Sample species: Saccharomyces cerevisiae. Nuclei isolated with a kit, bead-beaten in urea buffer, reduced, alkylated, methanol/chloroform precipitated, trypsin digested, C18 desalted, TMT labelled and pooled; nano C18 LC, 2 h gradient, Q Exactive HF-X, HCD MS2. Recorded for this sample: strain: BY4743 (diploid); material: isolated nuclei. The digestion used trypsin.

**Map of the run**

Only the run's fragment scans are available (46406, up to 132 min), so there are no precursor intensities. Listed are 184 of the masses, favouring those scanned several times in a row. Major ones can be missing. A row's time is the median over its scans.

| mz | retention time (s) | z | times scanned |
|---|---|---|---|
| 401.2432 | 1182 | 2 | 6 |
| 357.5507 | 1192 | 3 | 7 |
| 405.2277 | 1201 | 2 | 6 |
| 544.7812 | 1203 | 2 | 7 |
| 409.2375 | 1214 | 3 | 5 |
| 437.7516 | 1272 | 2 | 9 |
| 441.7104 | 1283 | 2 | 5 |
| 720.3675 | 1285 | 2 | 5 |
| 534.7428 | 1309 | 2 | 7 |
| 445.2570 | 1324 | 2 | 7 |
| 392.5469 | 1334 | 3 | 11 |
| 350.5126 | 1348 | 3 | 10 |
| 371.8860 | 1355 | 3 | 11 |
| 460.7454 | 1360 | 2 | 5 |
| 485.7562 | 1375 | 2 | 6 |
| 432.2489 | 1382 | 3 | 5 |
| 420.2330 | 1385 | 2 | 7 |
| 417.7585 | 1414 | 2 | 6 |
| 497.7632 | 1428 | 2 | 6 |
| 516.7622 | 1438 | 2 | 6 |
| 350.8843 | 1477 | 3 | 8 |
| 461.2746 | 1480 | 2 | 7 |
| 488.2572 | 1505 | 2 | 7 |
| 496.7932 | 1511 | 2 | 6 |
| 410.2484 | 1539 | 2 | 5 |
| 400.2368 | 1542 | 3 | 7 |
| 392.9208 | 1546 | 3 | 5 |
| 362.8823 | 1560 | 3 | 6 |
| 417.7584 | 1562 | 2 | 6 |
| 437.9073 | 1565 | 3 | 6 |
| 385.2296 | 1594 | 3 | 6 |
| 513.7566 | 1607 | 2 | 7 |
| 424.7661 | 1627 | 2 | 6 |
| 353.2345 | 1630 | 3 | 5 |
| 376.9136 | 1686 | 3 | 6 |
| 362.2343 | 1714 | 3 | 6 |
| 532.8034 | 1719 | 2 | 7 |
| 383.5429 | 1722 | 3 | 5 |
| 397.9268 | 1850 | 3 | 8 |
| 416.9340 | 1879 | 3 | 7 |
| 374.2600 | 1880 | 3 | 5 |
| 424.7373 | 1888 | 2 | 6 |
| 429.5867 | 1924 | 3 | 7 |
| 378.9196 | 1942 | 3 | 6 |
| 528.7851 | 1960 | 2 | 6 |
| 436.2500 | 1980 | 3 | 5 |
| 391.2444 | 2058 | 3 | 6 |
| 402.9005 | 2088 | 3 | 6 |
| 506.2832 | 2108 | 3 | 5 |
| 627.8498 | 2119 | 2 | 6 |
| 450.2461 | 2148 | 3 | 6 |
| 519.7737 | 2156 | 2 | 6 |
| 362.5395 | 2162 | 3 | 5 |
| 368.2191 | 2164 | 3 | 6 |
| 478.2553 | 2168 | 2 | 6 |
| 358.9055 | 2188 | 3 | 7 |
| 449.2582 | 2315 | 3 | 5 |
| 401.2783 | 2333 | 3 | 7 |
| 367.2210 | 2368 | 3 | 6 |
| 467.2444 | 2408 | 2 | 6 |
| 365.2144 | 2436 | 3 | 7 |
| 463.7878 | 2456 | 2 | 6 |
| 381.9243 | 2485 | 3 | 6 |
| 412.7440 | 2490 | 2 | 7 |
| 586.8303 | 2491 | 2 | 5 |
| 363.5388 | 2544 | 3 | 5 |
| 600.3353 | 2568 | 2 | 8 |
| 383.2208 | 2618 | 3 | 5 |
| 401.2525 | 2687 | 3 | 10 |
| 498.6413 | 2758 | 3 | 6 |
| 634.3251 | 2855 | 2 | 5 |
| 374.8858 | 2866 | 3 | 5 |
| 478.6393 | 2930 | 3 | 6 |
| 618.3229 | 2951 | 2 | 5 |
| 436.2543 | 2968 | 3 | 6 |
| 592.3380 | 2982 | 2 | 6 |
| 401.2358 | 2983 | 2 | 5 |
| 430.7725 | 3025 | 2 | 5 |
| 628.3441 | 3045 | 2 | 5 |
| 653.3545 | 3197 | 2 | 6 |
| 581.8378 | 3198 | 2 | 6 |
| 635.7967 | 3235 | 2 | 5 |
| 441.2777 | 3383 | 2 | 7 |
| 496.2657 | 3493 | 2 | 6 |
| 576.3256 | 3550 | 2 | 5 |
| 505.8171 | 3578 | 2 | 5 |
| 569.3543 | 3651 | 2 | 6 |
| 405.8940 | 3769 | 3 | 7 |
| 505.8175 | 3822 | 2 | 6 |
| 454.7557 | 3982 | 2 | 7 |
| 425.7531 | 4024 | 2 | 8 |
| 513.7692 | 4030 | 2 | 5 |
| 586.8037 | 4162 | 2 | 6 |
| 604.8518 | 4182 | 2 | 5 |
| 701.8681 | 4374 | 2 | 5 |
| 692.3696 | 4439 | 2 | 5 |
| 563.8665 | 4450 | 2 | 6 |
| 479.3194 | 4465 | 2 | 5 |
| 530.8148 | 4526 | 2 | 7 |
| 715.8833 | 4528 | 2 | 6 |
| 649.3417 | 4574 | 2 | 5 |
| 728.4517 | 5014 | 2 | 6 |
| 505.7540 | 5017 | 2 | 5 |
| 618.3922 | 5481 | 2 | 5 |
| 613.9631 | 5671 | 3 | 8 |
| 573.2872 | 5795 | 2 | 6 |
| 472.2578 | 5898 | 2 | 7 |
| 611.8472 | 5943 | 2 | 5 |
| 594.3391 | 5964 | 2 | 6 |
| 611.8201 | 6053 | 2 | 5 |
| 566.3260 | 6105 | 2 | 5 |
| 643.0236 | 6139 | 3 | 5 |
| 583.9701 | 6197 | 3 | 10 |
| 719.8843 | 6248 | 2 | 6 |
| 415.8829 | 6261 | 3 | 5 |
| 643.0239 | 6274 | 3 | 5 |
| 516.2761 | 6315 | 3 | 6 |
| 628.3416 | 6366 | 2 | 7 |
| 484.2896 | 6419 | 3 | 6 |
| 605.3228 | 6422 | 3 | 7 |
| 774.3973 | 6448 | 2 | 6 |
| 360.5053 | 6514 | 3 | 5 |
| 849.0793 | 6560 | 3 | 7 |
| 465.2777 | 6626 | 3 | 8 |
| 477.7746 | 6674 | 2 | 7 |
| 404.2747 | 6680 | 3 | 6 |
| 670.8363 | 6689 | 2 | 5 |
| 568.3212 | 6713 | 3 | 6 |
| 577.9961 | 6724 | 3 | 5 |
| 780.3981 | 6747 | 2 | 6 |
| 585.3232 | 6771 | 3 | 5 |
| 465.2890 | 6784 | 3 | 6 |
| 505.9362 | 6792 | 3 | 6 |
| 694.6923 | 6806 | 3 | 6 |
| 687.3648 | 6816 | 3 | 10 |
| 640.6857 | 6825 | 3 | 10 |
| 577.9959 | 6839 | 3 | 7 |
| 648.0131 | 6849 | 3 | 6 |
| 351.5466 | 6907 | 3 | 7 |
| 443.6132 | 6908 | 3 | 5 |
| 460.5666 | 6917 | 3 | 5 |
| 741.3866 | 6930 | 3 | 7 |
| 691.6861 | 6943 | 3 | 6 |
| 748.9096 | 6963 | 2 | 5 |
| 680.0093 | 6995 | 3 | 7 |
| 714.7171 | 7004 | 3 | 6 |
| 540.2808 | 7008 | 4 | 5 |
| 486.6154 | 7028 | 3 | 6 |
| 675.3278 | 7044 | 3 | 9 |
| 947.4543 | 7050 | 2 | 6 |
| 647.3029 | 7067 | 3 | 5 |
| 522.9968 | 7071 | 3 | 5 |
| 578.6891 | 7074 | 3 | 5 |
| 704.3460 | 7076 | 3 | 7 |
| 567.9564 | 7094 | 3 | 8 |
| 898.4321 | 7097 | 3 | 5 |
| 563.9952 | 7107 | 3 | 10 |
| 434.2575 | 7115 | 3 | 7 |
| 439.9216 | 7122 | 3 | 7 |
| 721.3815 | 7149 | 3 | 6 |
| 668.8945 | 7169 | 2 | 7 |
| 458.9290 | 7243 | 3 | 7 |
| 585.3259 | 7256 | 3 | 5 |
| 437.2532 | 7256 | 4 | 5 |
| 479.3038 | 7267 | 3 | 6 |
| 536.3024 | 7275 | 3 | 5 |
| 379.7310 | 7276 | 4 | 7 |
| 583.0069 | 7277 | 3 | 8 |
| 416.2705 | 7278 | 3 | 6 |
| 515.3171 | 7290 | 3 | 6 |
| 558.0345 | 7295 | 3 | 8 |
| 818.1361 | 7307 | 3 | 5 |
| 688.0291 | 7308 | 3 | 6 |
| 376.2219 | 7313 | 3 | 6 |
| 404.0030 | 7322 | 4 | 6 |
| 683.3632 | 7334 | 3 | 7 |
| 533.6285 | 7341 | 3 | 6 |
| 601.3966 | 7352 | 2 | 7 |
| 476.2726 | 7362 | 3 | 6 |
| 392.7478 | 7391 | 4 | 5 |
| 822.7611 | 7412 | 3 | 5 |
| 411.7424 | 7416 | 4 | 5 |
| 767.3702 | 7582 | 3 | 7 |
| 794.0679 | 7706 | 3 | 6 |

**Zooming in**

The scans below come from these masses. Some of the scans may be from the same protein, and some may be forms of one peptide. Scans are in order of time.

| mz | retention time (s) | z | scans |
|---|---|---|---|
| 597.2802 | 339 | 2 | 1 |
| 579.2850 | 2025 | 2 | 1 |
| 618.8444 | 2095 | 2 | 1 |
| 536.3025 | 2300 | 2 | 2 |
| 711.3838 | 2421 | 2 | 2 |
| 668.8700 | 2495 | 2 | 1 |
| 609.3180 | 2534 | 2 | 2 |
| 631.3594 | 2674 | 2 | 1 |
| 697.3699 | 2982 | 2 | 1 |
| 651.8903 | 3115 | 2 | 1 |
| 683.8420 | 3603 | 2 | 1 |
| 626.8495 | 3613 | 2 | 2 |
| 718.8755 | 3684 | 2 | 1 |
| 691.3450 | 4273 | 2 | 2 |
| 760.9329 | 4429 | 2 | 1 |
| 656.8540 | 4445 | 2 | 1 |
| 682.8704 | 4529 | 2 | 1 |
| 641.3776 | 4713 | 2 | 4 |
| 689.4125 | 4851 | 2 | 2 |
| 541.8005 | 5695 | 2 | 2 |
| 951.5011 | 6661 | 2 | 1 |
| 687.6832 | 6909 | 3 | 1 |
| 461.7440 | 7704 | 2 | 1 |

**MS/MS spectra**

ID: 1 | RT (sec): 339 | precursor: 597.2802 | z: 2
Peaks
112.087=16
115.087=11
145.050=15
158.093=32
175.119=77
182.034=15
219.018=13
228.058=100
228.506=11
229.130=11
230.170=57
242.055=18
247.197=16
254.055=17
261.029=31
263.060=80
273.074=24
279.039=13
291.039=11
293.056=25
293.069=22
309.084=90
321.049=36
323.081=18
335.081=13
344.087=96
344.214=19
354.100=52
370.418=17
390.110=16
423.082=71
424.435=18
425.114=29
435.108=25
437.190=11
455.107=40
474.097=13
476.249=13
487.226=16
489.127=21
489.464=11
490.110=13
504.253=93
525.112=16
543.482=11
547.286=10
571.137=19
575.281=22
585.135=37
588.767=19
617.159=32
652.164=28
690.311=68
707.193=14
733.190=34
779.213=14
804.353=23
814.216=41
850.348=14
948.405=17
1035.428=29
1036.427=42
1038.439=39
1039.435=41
Annotation: y1 +R = 175.119, y8 = 850.348, b1 +[+229.1629]-N = 344.214, b3 +C[+57.0215]A = 575.281, b4 +D = 690.311, b5 +N = 804.353, b7 +SG = 948.405, y1-NH3 = 158.093, y2-NH3 = 229.130, a2 = 476.249, a3 = 547.286, p-NH3(2+) = 588.767, Imm-R-NH3 = 112.087, whole tag = 230.170
Likeliest peptide: [+229.1629]-NC[+57.0215]ADNSGAR (99%)

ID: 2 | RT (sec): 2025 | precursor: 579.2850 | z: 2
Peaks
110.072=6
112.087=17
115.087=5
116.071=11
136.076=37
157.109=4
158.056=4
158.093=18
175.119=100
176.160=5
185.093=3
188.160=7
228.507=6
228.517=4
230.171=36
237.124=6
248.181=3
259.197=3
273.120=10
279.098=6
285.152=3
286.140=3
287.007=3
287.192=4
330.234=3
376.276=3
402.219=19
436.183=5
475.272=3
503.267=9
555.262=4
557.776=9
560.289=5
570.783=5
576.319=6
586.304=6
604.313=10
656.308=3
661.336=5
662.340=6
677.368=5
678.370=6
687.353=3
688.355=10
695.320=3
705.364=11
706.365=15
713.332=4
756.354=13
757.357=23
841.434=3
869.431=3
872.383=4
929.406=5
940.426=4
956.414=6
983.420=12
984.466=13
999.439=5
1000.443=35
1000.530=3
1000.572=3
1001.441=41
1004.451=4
Annotation: y1 +R = 175.119, y6 = 756.354, b1 +[+229.1629]-G = 287.192, b2 +D = 402.219, b3 +T = 503.267, b4 +T = 604.313, b5 +T = 705.364, y1-H2O = 157.109, y1-NH3 = 158.093, y2-NH3 = 273.120, y3-NH3 = 436.183, b4-H2O = 586.304, b5-H2O = 687.353, a1 = 259.197, a3 = 475.272, a4 = 576.319, a5 = 677.368, int(YD) = 279.098, Imm-R-NH3 = 112.087, Imm-Y = 136.076, whole tag = 230.171
Likeliest peptide: [+229.1629]-GDTTTYDR (98%)

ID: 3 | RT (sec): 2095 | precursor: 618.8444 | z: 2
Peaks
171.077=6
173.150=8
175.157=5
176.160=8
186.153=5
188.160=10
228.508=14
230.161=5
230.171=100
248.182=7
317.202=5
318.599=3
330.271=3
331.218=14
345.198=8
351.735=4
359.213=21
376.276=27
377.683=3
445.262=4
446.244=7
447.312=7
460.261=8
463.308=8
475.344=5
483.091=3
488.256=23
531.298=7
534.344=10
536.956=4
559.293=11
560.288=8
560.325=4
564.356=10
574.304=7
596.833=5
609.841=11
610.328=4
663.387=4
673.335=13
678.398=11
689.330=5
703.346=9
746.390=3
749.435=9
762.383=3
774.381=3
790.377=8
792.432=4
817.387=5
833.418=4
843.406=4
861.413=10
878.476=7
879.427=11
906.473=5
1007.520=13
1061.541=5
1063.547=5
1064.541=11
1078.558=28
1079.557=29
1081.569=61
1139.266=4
Annotation: y1 +K[+229.1629] = 376.276, y2 +S = 463.308, y3 +T = 564.356, y4 +N = 678.398, y5 +A = 749.435, y6 +E = 878.476, b1 +[+229.1629]-E = 359.213, b2 +E = 488.256, b3 +A = 559.293, b4 +N = 673.335, b5 +T = 774.381, b6 +S = 861.413, b6-H2O = 843.406, a1 = 331.218, a2 = 460.261, a3 = 531.298, a5 = 746.390, a6 = 833.418, p-H2O(2+) = 609.841, p-NH3(2+) = 610.328, whole tag = 230.171
Likeliest peptide: [+229.1629]-EEANTSK[+229.1629] (95%)

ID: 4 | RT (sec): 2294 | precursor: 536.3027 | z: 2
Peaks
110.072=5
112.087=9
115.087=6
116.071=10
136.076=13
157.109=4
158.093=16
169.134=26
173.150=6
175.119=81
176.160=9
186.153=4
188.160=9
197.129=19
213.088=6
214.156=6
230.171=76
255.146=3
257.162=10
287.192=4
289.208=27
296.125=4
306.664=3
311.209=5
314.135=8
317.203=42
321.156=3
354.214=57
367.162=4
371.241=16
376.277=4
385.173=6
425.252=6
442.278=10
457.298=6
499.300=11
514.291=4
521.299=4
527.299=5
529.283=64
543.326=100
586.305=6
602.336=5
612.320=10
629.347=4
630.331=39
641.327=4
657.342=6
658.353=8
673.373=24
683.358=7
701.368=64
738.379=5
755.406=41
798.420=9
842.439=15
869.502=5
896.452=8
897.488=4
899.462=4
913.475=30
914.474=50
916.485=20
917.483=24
Annotation: y1 +R = 175.119, y3 +PV = 371.241, y4 +A = 442.278, y5 +T = 543.326, y6 +D = 658.353, y7 +P = 755.406, b1 +[+229.1629]-S = 317.203, b3 +PD = 529.283, b4 +T = 630.331, b5 +A = 701.368, b6 +P = 798.420, b7 +V = 897.488, y1-H2O = 157.109, y1-NH3 = 158.093, y2-NH3 = 257.162, y3-NH3 = 354.214, y4-NH3 = 425.252, y6-NH3 = 641.327, y7-NH3 = 738.379, b4-H2O = 612.320, b5-H2O = 683.358, a1 = 289.208, a4 = 602.336, a5 = 673.373, p-H2O(2+) = 527.299, int(PV-CO) = 169.134, int(PV) = 197.129, int(PD) = 213.088, int(PDT-H2O) = 296.125, int(PDT) = 314.135, int(PDTA) = 385.173, Imm-R-NH3 = 112.087, whole tag = 230.171
Likeliest peptide: [+229.1629]-SPDTAPVR (99%)

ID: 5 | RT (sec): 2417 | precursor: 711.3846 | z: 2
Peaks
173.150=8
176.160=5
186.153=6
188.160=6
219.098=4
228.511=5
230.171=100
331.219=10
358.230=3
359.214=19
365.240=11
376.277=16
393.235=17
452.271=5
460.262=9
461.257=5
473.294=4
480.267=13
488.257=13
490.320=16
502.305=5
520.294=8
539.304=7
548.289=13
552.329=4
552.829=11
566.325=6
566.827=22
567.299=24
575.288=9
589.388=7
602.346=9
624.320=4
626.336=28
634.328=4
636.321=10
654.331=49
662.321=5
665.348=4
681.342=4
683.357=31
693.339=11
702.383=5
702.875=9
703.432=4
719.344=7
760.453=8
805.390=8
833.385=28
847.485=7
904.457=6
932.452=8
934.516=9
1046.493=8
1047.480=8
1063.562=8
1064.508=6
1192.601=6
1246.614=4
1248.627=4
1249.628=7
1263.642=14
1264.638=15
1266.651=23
Annotation: y1 +K[+229.1629] = 376.277, y2 +N = 490.320, y3 +V = 589.388, y4 +N = 703.432, y5 +G = 760.453, y6 +S = 847.485, y7 +S = 934.516, y8 +E = 1063.562, b1 +[+229.1629]-E = 359.214, b2 +E = 488.257, b3 +S = 575.288, b4 +S = 662.321, b5 +G = 719.344, b6 +N = 833.385, b7 +V = 932.452, b8 +N = 1046.493, y2-NH3 = 473.294, a1 = 331.219, a2 = 460.262, a4 = 634.328, a6 = 805.390, a7 = 904.457, p-H2O(2+) = 702.383, p-NH3(2+) = 702.875, whole tag = 230.171
Likeliest peptide: [+229.1629]-EESSGNVNK[+229.1629] (99%)

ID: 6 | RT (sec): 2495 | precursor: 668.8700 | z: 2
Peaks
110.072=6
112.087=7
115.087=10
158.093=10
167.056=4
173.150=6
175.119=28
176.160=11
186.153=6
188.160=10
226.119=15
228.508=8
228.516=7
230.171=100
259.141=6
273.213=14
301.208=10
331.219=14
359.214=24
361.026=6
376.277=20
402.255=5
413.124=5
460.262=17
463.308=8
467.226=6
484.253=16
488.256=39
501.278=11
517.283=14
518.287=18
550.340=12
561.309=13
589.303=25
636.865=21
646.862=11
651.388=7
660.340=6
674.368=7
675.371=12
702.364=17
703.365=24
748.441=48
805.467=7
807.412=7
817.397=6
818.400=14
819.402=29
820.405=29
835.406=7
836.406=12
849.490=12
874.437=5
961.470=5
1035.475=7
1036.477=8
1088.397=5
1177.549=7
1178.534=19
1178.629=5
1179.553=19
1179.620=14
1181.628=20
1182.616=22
Annotation: y1 +K[+229.1629] = 376.277, y2 +S = 463.308, y3 +S = 550.340, y4 +T = 651.388, y5 +P = 748.441, y6 +T = 849.490, b1 +[+229.1629]-E = 359.214, b2 +E = 488.256, b3 +T = 589.303, b6 +PTS = 874.437, b7 +S = 961.470, a1 = 331.219, a2 = 460.262, a3 = 561.309, whole tag = 230.171
Likeliest peptide: [+229.1629]-EETPTSSK[+229.1629] (99%)

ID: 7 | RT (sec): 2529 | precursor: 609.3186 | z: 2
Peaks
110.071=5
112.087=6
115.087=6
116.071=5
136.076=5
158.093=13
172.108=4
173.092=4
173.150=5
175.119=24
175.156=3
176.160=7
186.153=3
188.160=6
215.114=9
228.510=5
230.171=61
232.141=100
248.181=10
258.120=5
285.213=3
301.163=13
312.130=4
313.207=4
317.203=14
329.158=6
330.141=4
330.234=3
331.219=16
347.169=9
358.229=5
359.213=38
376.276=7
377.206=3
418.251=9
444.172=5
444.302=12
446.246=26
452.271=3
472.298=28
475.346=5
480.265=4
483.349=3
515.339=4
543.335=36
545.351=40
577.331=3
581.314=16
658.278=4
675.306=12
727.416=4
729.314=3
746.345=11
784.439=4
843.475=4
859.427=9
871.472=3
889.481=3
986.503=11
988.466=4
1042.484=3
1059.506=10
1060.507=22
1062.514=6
Annotation: y1 +R = 175.119, y2 +G = 232.141, y3 +N[+0.9840] = 347.169, y7 = 675.306, y8 +A = 746.345, y9 +I = 859.427, b1 +[+229.1629]-E = 359.213, b2 +I = 472.298, b3 +A = 543.335, b5 +PS = 727.416, b6 +G = 784.439, b7 +S = 871.472, b8 +N[+0.9840] = 986.503, y1-NH3 = 158.093, y2-NH3 = 215.114, y3-H2O = 329.158, y3-NH3 = 330.141, y7-NH3 = 658.278, y8-NH3 = 729.314, a1 = 331.219, a2 = 444.302, a3 = 515.339, a7 = 843.475, int(PSGSN[+0.9840]) = 444.172, Imm-R-NH3 = 112.087, whole tag = 230.171
Likeliest peptide: [+229.1629]-EIAPSGSN[+0.9840]GR (99%)

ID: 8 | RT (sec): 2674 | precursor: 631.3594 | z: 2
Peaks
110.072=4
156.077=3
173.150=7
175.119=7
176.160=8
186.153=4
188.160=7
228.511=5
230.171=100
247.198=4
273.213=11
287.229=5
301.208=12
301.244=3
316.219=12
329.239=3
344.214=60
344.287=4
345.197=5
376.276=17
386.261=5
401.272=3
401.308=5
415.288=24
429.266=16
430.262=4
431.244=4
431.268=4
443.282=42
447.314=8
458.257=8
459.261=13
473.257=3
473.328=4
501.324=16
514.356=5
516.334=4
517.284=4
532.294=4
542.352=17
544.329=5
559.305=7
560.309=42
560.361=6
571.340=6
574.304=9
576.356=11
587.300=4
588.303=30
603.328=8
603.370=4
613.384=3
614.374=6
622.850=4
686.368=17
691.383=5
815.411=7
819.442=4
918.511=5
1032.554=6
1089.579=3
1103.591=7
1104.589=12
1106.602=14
Annotation: y1 +K[+229.1629] = 376.276, y2 +A = 447.314, y3 +E = 576.356, y4 +D = 691.383, y5 +Q = 819.442, y6 +V = 918.511, b1 +[+229.1629]-N = 344.214, b2 +V = 443.282, b3 +Q = 571.340, b4 +D = 686.368, b5 +E = 815.411, a1 = 316.219, a2 = 415.288, p-NH3(2+) = 622.850, whole tag = 230.171
Likeliest peptide: [+229.1629]-NVQDEAK[+229.1629] (99%)

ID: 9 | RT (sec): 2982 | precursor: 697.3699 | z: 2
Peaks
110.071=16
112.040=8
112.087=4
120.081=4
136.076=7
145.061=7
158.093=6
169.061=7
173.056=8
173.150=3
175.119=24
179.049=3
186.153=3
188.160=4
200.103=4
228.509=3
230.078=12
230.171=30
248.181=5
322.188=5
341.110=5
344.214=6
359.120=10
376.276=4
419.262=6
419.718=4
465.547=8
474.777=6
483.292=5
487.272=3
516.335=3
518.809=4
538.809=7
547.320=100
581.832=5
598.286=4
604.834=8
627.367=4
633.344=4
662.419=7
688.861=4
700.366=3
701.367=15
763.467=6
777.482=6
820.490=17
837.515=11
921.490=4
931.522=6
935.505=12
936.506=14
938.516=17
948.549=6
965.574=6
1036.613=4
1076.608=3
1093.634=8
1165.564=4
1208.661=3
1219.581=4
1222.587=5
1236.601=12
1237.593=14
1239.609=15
Annotation: y1 +R = 175.119, y2 +F = 322.188, y5 +GTK[+229.1629] = 837.515, y5(2+) = 419.262, y6 +Q = 965.574, y6(2+) = 483.292, y7 +A = 1036.613, y7(2+) = 518.809, y8 +G = 1093.634, y8(2+) = 547.320, y1-NH3 = 158.093, y3-NH3 = 662.419, y4-NH3 = 763.467, y5-NH3 = 820.490, y6-NH3 = 948.549, y6-NH3(2+) = 474.777, y8-NH3 = 1076.608, y8-NH3(2+) = 538.809, b2-H2O = 169.061, b4-NH3 = 341.110, p-NH3(2+) = 688.861, int(AQ) = 200.103, int(GTK[+229.1629]) = 516.335, Imm-R-NH3 = 112.087, Imm-F = 120.081, whole tag = 230.171
Likeliest peptide: [+42.0106]-SGNGAQGTK[+229.1629]FR (99%)

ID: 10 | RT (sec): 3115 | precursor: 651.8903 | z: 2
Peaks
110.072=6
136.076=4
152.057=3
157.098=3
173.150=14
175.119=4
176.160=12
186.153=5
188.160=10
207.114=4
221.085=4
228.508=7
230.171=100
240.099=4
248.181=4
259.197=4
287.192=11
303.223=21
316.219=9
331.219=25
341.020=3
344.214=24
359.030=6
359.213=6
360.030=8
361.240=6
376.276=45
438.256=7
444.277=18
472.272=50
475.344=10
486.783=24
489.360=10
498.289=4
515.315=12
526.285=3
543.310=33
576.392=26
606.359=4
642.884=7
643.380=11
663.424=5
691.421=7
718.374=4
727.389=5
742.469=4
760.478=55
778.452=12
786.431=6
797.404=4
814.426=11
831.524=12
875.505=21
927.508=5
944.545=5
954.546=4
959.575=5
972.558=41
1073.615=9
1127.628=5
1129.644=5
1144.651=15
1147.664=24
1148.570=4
Annotation: y1 +K[+229.1629] = 376.276, y2 +L = 489.360, y3 +S = 576.392, y4 +S = 663.424, y5 +P = 760.478, y7 +QA = 959.575, b1 +[+229.1629]-N = 344.214, b2 +Q = 472.272, b3 +A = 543.310, b5 +PS = 727.389, b6 +S = 814.426, b7 +L = 927.508, y5-H2O = 742.469, b3-NH3 = 526.285, b6-NH3 = 797.404, a1 = 316.219, a2 = 444.277, a3 = 515.315, a6 = 786.431, p-H2O(2+) = 642.884, p-NH3(2+) = 643.380, whole tag = 230.171
Likeliest peptide: [+229.1629]-NQAPSSLK[+229.1629] (99%)

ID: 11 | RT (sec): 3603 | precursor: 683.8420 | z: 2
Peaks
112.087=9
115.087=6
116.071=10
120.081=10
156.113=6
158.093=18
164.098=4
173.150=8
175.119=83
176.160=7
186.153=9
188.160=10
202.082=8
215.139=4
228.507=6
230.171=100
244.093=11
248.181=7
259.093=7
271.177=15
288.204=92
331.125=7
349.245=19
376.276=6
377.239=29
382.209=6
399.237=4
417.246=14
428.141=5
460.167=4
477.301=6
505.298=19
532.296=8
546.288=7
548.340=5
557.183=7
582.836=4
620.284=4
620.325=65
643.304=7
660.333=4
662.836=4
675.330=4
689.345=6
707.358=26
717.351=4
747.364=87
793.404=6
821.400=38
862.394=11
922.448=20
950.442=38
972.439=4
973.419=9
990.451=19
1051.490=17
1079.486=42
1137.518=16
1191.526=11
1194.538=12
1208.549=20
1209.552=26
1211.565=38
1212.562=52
Annotation: y1 +R = 175.119, y2 +I = 288.204, y3 +E = 417.246, y4 +E = 546.288, y5 +N = 660.333, y6 +S = 747.364, y7 +D = 862.394, y8 +Q = 990.451, b1 +[+229.1629]-F = 377.239, b2 +Q = 505.298, b3 +D = 620.325, b4 +S = 707.358, b5 +N = 821.400, b6 +E = 950.442, b7 +E = 1079.486, y1-NH3 = 158.093, y2-NH3 = 271.177, y3-H2O = 399.237, y5-NH3 = 643.304, y8-H2O = 972.439, y8-NH3 = 973.419, b4-H2O = 689.345, a1 = 349.245, a2 = 477.301, a5 = 793.404, a6 = 922.448, a7 = 1051.490, p-NH3(2+) = 675.330, int(SN) = 202.082, int(QD) = 244.093, int(EE) = 259.093, int(QDS) = 331.125, int(SNEE) = 460.167, Imm-R-NH3 = 112.087, Imm-F = 120.081, whole tag = 230.171
Likeliest peptide: [+229.1629]-FQDSNEEIR (99%)

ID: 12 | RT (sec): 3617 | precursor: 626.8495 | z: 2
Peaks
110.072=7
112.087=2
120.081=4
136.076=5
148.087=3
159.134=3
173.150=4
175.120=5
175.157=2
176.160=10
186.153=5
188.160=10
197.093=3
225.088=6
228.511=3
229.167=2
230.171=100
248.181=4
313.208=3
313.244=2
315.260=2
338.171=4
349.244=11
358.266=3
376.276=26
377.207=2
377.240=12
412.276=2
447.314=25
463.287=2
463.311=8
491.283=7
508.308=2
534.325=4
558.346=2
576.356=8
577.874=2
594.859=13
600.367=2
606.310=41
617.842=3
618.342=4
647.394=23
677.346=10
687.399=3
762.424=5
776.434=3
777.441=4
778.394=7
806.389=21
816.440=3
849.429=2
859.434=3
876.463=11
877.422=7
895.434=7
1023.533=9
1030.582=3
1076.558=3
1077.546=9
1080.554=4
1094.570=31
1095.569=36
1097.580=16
Annotation: y1 +K[+229.1629] = 376.276, y2 +A = 447.314, y3 +E = 576.356, y4 +A = 647.394, y5 +D = 762.424, y6 +N = 876.463, b1 +[+229.1629]-F = 377.240, b2 +N = 491.283, b3 +D = 606.310, b4 +A = 677.346, b5 +E = 806.389, b6 +A = 877.422, y1-H2O = 358.266, y3-H2O = 558.346, y6-NH3 = 859.434, a1 = 349.244, a2 = 463.287, a5 = 778.394, a6 = 849.429, p-H2O(2+) = 617.842, p-NH3(2+) = 618.342, Imm-F = 120.081, whole tag = 230.171
Likeliest peptide: [+229.1629]-FNDAEAK[+229.1629] (99%)

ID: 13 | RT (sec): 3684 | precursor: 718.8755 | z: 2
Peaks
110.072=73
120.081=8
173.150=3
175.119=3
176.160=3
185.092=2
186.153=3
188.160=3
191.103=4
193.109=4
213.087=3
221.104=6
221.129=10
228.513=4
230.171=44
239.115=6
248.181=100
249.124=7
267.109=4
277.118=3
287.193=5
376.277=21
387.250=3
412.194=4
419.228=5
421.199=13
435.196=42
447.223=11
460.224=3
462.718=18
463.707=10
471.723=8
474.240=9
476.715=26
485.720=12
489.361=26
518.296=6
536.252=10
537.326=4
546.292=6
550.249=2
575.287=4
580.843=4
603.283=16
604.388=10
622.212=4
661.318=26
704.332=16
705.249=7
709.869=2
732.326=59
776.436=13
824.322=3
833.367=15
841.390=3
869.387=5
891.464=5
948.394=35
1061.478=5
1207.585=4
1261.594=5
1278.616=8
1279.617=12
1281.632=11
Annotation: y1 +K[+229.1629] = 376.277, y2 +I = 489.361, y3 +D = 604.388, y5 +GD = 776.436, y6 +D = 891.464, b1 +[+229.1629]-G = 287.193, b2 +C[+57.0215] = 447.223, b3 +V = 546.292, b4 +D = 661.318, b6 +GD = 833.367, b7 +D = 948.394, b8 +I = 1061.478, a2 = 419.228, a3 = 518.296, p-H2O(2+) = 709.869, whole tag = 230.171
Likeliest peptide: [+229.1629]-GC[+57.0215]VDGDDIK[+229.1629] (99%)

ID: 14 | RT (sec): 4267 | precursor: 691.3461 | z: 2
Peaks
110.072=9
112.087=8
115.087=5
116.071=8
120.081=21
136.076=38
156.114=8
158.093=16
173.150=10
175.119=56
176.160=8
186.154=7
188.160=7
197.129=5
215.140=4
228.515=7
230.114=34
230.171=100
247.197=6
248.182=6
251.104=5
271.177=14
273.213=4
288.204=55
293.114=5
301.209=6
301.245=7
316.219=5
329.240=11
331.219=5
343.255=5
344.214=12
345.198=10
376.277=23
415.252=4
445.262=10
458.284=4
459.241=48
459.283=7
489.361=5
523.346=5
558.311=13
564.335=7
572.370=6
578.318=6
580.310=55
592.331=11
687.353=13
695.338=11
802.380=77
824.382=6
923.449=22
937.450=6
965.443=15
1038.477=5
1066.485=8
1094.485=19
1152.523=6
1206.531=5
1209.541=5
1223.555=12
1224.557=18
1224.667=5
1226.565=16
Annotation: y1 +R = 175.119, y2 +L = 288.204, y4 +YE = 580.310, y5 +D = 695.338, y6 +E = 824.382, y7 +V = 923.449, y8 +D = 1038.477, b1 +[+229.1629]-N = 344.214, b2 +D = 459.241, b3 +V = 558.311, b4 +E = 687.353, b5 +D = 802.380, b6 +Y = 965.443, b7 +E = 1094.485, y1-NH3 = 158.093, y2-NH3 = 271.177, a1 = 316.219, a6 = 937.450, a7 = 1066.485, int(YE) = 293.114, Imm-R-NH3 = 112.087, Imm-Y = 136.076, whole tag = 230.171
Likeliest peptide: [+229.1629]-NDVEDYELR (99%)

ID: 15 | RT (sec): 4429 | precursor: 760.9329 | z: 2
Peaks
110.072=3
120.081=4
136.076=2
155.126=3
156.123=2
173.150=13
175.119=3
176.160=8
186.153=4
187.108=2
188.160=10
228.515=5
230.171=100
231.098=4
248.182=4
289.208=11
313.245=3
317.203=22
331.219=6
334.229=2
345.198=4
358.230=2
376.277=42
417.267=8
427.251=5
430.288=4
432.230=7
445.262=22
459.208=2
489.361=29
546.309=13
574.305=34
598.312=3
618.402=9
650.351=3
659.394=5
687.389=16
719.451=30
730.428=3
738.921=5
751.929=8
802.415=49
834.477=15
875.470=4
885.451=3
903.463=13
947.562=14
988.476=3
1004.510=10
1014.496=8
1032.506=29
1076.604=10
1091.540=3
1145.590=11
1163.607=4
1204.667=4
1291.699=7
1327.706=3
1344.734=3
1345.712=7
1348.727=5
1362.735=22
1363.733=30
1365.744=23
Annotation: y1 +K[+229.1629] = 376.277, y2 +L = 489.361, y3 +E = 618.402, y4 +T = 719.451, y5 +D = 834.477, y6 +L = 947.562, y7 +E = 1076.604, y8 +Q = 1204.667, b1 +[+229.1629]-S = 317.203, b2 +Q = 445.262, b3 +E = 574.305, b4 +L = 687.389, b5 +D = 802.415, b6 +T = 903.463, b7 +E = 1032.506, b8 +L = 1145.590, b2-H2O = 427.251, b6-H2O = 885.451, b7-H2O = 1014.496, a1 = 289.208, a2 = 417.267, a3 = 546.309, a4 = 659.394, a6 = 875.470, a7 = 1004.510, p-H2O(2+) = 751.929, int(TE) = 231.098, int(ELDT) = 459.208, whole tag = 230.171
Likeliest peptide: [+229.1629]-SQELDTELK[+229.1629] (99%)

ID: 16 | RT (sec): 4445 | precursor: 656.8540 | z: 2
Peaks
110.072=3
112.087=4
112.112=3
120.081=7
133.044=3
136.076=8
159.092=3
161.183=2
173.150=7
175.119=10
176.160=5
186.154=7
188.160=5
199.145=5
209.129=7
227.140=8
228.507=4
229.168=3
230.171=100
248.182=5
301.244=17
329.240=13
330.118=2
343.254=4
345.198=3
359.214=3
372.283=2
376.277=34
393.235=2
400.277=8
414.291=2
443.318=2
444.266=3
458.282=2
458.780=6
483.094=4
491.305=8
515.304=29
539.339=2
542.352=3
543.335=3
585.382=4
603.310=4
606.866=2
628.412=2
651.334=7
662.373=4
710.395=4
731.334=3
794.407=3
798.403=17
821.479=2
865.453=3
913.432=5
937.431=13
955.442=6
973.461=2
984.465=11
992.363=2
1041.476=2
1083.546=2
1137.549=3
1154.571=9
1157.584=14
Annotation: y1 +K[+229.1629] = 376.277, y2 +D = 491.305, y3 +C[+57.0215] = 651.334, y4 +F = 798.403, y5 +D = 913.432, y6 +A = 984.465, b1 +[+229.1629]-V = 329.240, b2 +A = 400.277, b3 +D = 515.304, b4 +F = 662.373, b6 +C[+57.0215]D = 937.431, a1 = 301.244, a2 = 372.283, Imm-F = 120.081, Imm-C(cam) = 133.044, whole tag = 230.171
Likeliest peptide: [+229.1629]-VADFC[+57.0215]DK[+229.1629] (99%)

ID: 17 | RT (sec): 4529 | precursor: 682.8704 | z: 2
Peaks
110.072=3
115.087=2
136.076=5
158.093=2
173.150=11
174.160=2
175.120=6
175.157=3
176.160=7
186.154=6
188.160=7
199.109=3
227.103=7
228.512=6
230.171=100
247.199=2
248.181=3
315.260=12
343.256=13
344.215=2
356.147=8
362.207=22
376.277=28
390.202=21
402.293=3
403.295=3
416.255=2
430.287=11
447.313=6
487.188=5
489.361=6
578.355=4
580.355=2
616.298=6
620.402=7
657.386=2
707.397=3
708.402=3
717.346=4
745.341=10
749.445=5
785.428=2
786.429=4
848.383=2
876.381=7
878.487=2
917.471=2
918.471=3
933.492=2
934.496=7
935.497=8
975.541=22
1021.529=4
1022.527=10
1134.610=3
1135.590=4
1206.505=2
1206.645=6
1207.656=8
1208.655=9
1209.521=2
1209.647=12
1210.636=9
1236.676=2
Annotation: y1 +K[+229.1629] = 376.277, y2 +L = 489.361, y3 +M = 620.402, y4 +E = 749.445, y5 +E = 878.487, y6 +P = 975.541, b1 +[+229.1629]-C[+57.0215] = 390.202, b3 +PE = 616.298, b4 +E = 745.341, b5 +M = 876.381, a1 = 362.207, a4 = 717.346, a5 = 848.383, int(PEE) = 356.147, int(PEEM) = 487.188, whole tag = 230.171
Likeliest peptide: [+229.1629]-C[+57.0215]PEEMLK[+229.1629] (99%)

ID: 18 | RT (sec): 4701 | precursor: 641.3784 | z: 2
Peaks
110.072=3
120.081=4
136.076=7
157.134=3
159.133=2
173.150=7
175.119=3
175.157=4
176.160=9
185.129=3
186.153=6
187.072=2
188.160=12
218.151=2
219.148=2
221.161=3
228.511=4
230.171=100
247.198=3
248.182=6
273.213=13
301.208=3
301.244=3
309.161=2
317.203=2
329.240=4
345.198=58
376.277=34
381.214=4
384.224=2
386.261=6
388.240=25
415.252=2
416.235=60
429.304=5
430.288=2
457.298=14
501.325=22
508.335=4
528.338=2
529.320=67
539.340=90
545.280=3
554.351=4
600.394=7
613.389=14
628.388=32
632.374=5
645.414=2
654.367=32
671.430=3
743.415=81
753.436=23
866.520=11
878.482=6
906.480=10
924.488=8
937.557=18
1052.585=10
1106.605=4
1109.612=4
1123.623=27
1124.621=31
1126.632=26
Annotation: none
Likeliest peptide: no peptide assigned

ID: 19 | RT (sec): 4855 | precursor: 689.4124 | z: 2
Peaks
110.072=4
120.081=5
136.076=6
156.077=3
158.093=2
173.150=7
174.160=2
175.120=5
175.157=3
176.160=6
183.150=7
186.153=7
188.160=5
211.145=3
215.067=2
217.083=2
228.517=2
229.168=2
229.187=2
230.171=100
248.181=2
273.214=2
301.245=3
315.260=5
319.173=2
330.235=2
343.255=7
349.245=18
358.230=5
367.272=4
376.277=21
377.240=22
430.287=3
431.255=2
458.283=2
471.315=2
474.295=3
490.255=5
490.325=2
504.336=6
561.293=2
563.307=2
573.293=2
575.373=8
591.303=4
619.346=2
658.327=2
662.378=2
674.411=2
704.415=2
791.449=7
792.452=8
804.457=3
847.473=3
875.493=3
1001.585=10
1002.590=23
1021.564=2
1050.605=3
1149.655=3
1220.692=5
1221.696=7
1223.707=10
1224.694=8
Annotation: y1 +K[+229.1629] = 376.277, y2 +Q = 504.336, y3 +A = 575.373, y4 +E = 704.415, y5 +S = 791.449, y7 +PI = 1001.585, b1 +[+229.1629]-F = 377.240, b2 +P = 474.295, b4 +IS = 674.411, a1 = 349.245, Imm-F = 120.081, whole tag = 230.171
Likeliest peptide: [+229.1629]-FPISEAQK[+229.1629] (99%)

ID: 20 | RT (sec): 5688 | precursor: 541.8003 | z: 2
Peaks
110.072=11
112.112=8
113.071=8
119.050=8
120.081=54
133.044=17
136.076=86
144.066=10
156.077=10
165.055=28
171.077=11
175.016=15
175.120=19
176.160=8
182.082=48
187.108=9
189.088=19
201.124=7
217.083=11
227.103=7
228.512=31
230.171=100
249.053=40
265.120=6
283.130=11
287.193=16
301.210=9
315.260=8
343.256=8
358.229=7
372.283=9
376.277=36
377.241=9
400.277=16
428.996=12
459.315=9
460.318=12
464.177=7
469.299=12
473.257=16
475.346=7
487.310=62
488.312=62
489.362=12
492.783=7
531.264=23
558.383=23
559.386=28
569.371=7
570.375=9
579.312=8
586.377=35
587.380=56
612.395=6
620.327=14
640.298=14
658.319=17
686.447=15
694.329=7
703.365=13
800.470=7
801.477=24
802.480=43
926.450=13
Annotation: y1 +Y = 182.082, y2 +T = 283.130, b1 +[+229.1629]-G = 287.193, b2 +L = 400.277, b3 +S = 487.310, b4 +V = 586.377, b6 +VD = 800.470, y2-H2O = 265.120, b3-H2O = 469.299, a2 = 372.283, a3 = 459.315, a4 = 558.383, Imm-Y = 136.076, whole tag = 230.171
Likeliest peptide: [+229.1629]-GLSVVDTY (99%)

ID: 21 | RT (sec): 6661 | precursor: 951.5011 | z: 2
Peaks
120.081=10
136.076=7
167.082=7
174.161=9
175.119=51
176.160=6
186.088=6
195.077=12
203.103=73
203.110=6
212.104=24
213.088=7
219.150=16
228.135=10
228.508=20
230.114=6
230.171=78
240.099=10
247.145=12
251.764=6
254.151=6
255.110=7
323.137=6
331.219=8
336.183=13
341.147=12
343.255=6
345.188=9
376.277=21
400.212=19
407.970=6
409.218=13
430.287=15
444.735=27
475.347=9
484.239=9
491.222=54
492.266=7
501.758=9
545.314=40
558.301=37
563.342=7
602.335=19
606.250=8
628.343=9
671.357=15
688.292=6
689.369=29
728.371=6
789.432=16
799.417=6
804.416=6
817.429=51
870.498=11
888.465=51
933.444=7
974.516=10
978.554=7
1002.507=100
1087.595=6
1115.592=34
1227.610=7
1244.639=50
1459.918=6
Annotation: y2 +PS = 203.103, b1 +[+229.1629]-T = 331.219, b2 +V = 430.287, b3 +D = 545.314, b4 +G = 602.335, b5 +S = 689.369, b6 +Q = 817.429, b7 +A = 888.465, b8 +N = 1002.507, b9 +L = 1115.592, b10 +E = 1244.639, b5-H2O = 671.357, b6-H2O = 799.417, b10-NH3 = 1227.610, a6 = 789.432, a8 = 974.516, a9 = 1087.595, int(AN) = 186.088, int(QT-H2O) = 212.104, int(NL) = 228.135, int(QT) = 230.114, whole tag = 230.171
Likeliest peptide: [+229.1629]-TVDGSQANLEQTLLPS (99%)

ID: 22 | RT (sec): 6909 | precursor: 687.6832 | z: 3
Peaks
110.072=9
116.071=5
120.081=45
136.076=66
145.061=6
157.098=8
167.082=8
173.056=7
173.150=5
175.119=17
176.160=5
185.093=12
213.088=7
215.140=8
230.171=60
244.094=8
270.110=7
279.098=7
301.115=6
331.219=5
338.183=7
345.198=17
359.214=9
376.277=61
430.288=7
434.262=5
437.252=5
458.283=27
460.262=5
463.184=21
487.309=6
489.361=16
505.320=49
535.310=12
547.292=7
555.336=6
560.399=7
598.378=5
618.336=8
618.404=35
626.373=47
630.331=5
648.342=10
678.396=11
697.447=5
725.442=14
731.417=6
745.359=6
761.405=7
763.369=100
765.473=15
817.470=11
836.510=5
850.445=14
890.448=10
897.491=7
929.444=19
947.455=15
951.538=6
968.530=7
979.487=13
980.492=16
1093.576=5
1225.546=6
Annotation: y1 +K[+229.1629] = 376.277, y2 +E = 505.320, y3 +L = 618.404, y4 +F = 765.473, y5 +A = 836.510, y6 +D = 951.538, b1 +[+229.1629]-E = 359.214, b2 +T = 460.262, b3 +S = 547.292, b4 +T = 648.342, b5 +D = 763.369, b7 +PS = 947.455, b9 +YD = 1225.546, y2-H2O = 487.309, b4-H2O = 630.331, b5-H2O = 745.359, b7-H2O = 929.444, a1 = 331.219, int(PS-CO) = 157.098, int(PS-H2O) = 167.082, int(PS) = 185.093, int(DP) = 213.088, int(YD) = 279.098, int(DPSY) = 463.184, Imm-F = 120.081, Imm-Y = 136.076, whole tag = 230.171
Likeliest peptide: [+229.1629]-ETSTDPSYDAFLEK[+229.1629] (99%)
Probably co-isolated: [+229.1629]-GFTPEEPDGLNNALK[+229.1629] (3+), giving b2 = 434.262, y2 = 489.361, b3 = 535.310, y3 = 560.399, b5 = 761.405, b6 = 890.448

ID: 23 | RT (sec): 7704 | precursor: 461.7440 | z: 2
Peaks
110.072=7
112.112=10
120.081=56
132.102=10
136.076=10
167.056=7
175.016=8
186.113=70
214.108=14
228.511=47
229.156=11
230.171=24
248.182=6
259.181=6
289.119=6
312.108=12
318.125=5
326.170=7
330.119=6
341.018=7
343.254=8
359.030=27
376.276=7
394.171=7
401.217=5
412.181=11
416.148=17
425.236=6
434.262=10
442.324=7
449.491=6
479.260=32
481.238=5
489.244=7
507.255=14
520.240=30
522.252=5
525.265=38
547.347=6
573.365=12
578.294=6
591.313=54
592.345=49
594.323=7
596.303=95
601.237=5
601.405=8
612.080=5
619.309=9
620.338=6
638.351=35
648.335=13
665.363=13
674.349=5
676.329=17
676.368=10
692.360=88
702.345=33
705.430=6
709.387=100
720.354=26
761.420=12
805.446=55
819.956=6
Annotation: none
Likeliest peptide: no confident match

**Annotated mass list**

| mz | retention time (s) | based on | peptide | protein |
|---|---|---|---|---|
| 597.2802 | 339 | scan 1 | [+229.1629]-NC[+57.0215]ADNSGAR | RPL23A |
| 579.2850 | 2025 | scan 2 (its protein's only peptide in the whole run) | [+229.1629]-GDTTTYDR | CRH1 (rests on one peptide) |
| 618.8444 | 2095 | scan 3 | [+229.1629]-EEANTSK[+229.1629] | SPB4 |
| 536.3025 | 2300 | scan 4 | [+229.1629]-SPDTAPVR | COF1 |
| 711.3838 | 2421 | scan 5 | [+229.1629]-EESSGNVNK[+229.1629] | RRP12 |
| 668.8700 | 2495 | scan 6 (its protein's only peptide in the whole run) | [+229.1629]-EETPTSSK[+229.1629] | CCE1 (rests on one peptide) |
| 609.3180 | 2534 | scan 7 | [+229.1629]-EIAPSGSN[+0.9840]GR | PDX1 |
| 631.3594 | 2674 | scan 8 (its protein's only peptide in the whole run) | [+229.1629]-NVQDEAK[+229.1629] | FMP41 (rests on one peptide) |
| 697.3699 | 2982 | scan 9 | [+42.0106]-SGNGAQGTK[+229.1629]FR | RPL23A |
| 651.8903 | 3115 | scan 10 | [+229.1629]-NQAPSSLK[+229.1629] | SPB4 |
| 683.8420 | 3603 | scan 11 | [+229.1629]-FQDSNEEIR | MCM2 |
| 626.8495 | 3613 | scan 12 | [+229.1629]-FNDAEAK[+229.1629] | PDX1 |
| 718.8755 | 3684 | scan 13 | [+229.1629]-GC[+57.0215]VDGDDIK[+229.1629] | CDC123 |
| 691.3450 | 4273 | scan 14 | [+229.1629]-NDVEDYELR | CDC123 |
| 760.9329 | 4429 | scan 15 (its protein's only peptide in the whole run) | [+229.1629]-SQELDTELK[+229.1629] | PAT1 (rests on one peptide) |
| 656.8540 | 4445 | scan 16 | [+229.1629]-VADFC[+57.0215]DK[+229.1629] | RRP12 |
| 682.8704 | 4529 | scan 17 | [+229.1629]-C[+57.0215]PEEMLK[+229.1629] | MCM2 |
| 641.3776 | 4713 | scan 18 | unassigned | - |
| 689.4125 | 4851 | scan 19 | [+229.1629]-FPISEAQK[+229.1629] | RRP12 |
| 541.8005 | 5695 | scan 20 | [+229.1629]-GLSVVDTY | ERG20 |
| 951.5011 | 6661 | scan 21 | [+229.1629]-TVDGSQANLEQTLLPS | PDX1 |
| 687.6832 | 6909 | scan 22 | [+229.1629]-ETSTDPSYDAFLEK[+229.1629] | COF1 |
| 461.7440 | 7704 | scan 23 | unassigned | - |

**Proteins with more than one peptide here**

- Scans 1 and 9: 2 peptides of Large ribosomal subunit protein uL14A (RPL23A, P0CX41). These scans cover residues 2-12 and 24-32 of its 137 residues.
- Scans 3 and 10: 2 peptides of ATP-dependent rRNA helicase SPB4 (SPB4, P25808). These scans cover residues 72-78 and 230-237 of its 606 residues.
- Scans 4 and 22: 2 peptides of Cofilin (COF1, Q03048). These scans cover residues 43-56 and 89-96 of its 143 residues.
- Scans 5, 16 and 19: 3 peptides of Ribosomal RNA-processing protein 12 (RRP12, Q12754). These scans cover residues 204-210, 633-640 and 704-712 of its 1228 residues.
- Scans 7, 12 and 21: 3 peptides of Pyruvate dehydrogenase complex protein X component, mitochondrial (PDX1, P16451). These scans cover residues 158-173, 191-200 and 390-396 of its 410 residues.
- Scans 11 and 17: 2 peptides of DNA replication licensing factor MCM2 (MCM2, P29469). These scans cover residues 263-269 and 352-360 of its 868 residues.
- Scans 13 and 14: 2 peptides of Translation initiation factor eIF2 assembly protein (CDC123, Q05791). These scans cover residues 170-178 and 292-300 of its 360 residues.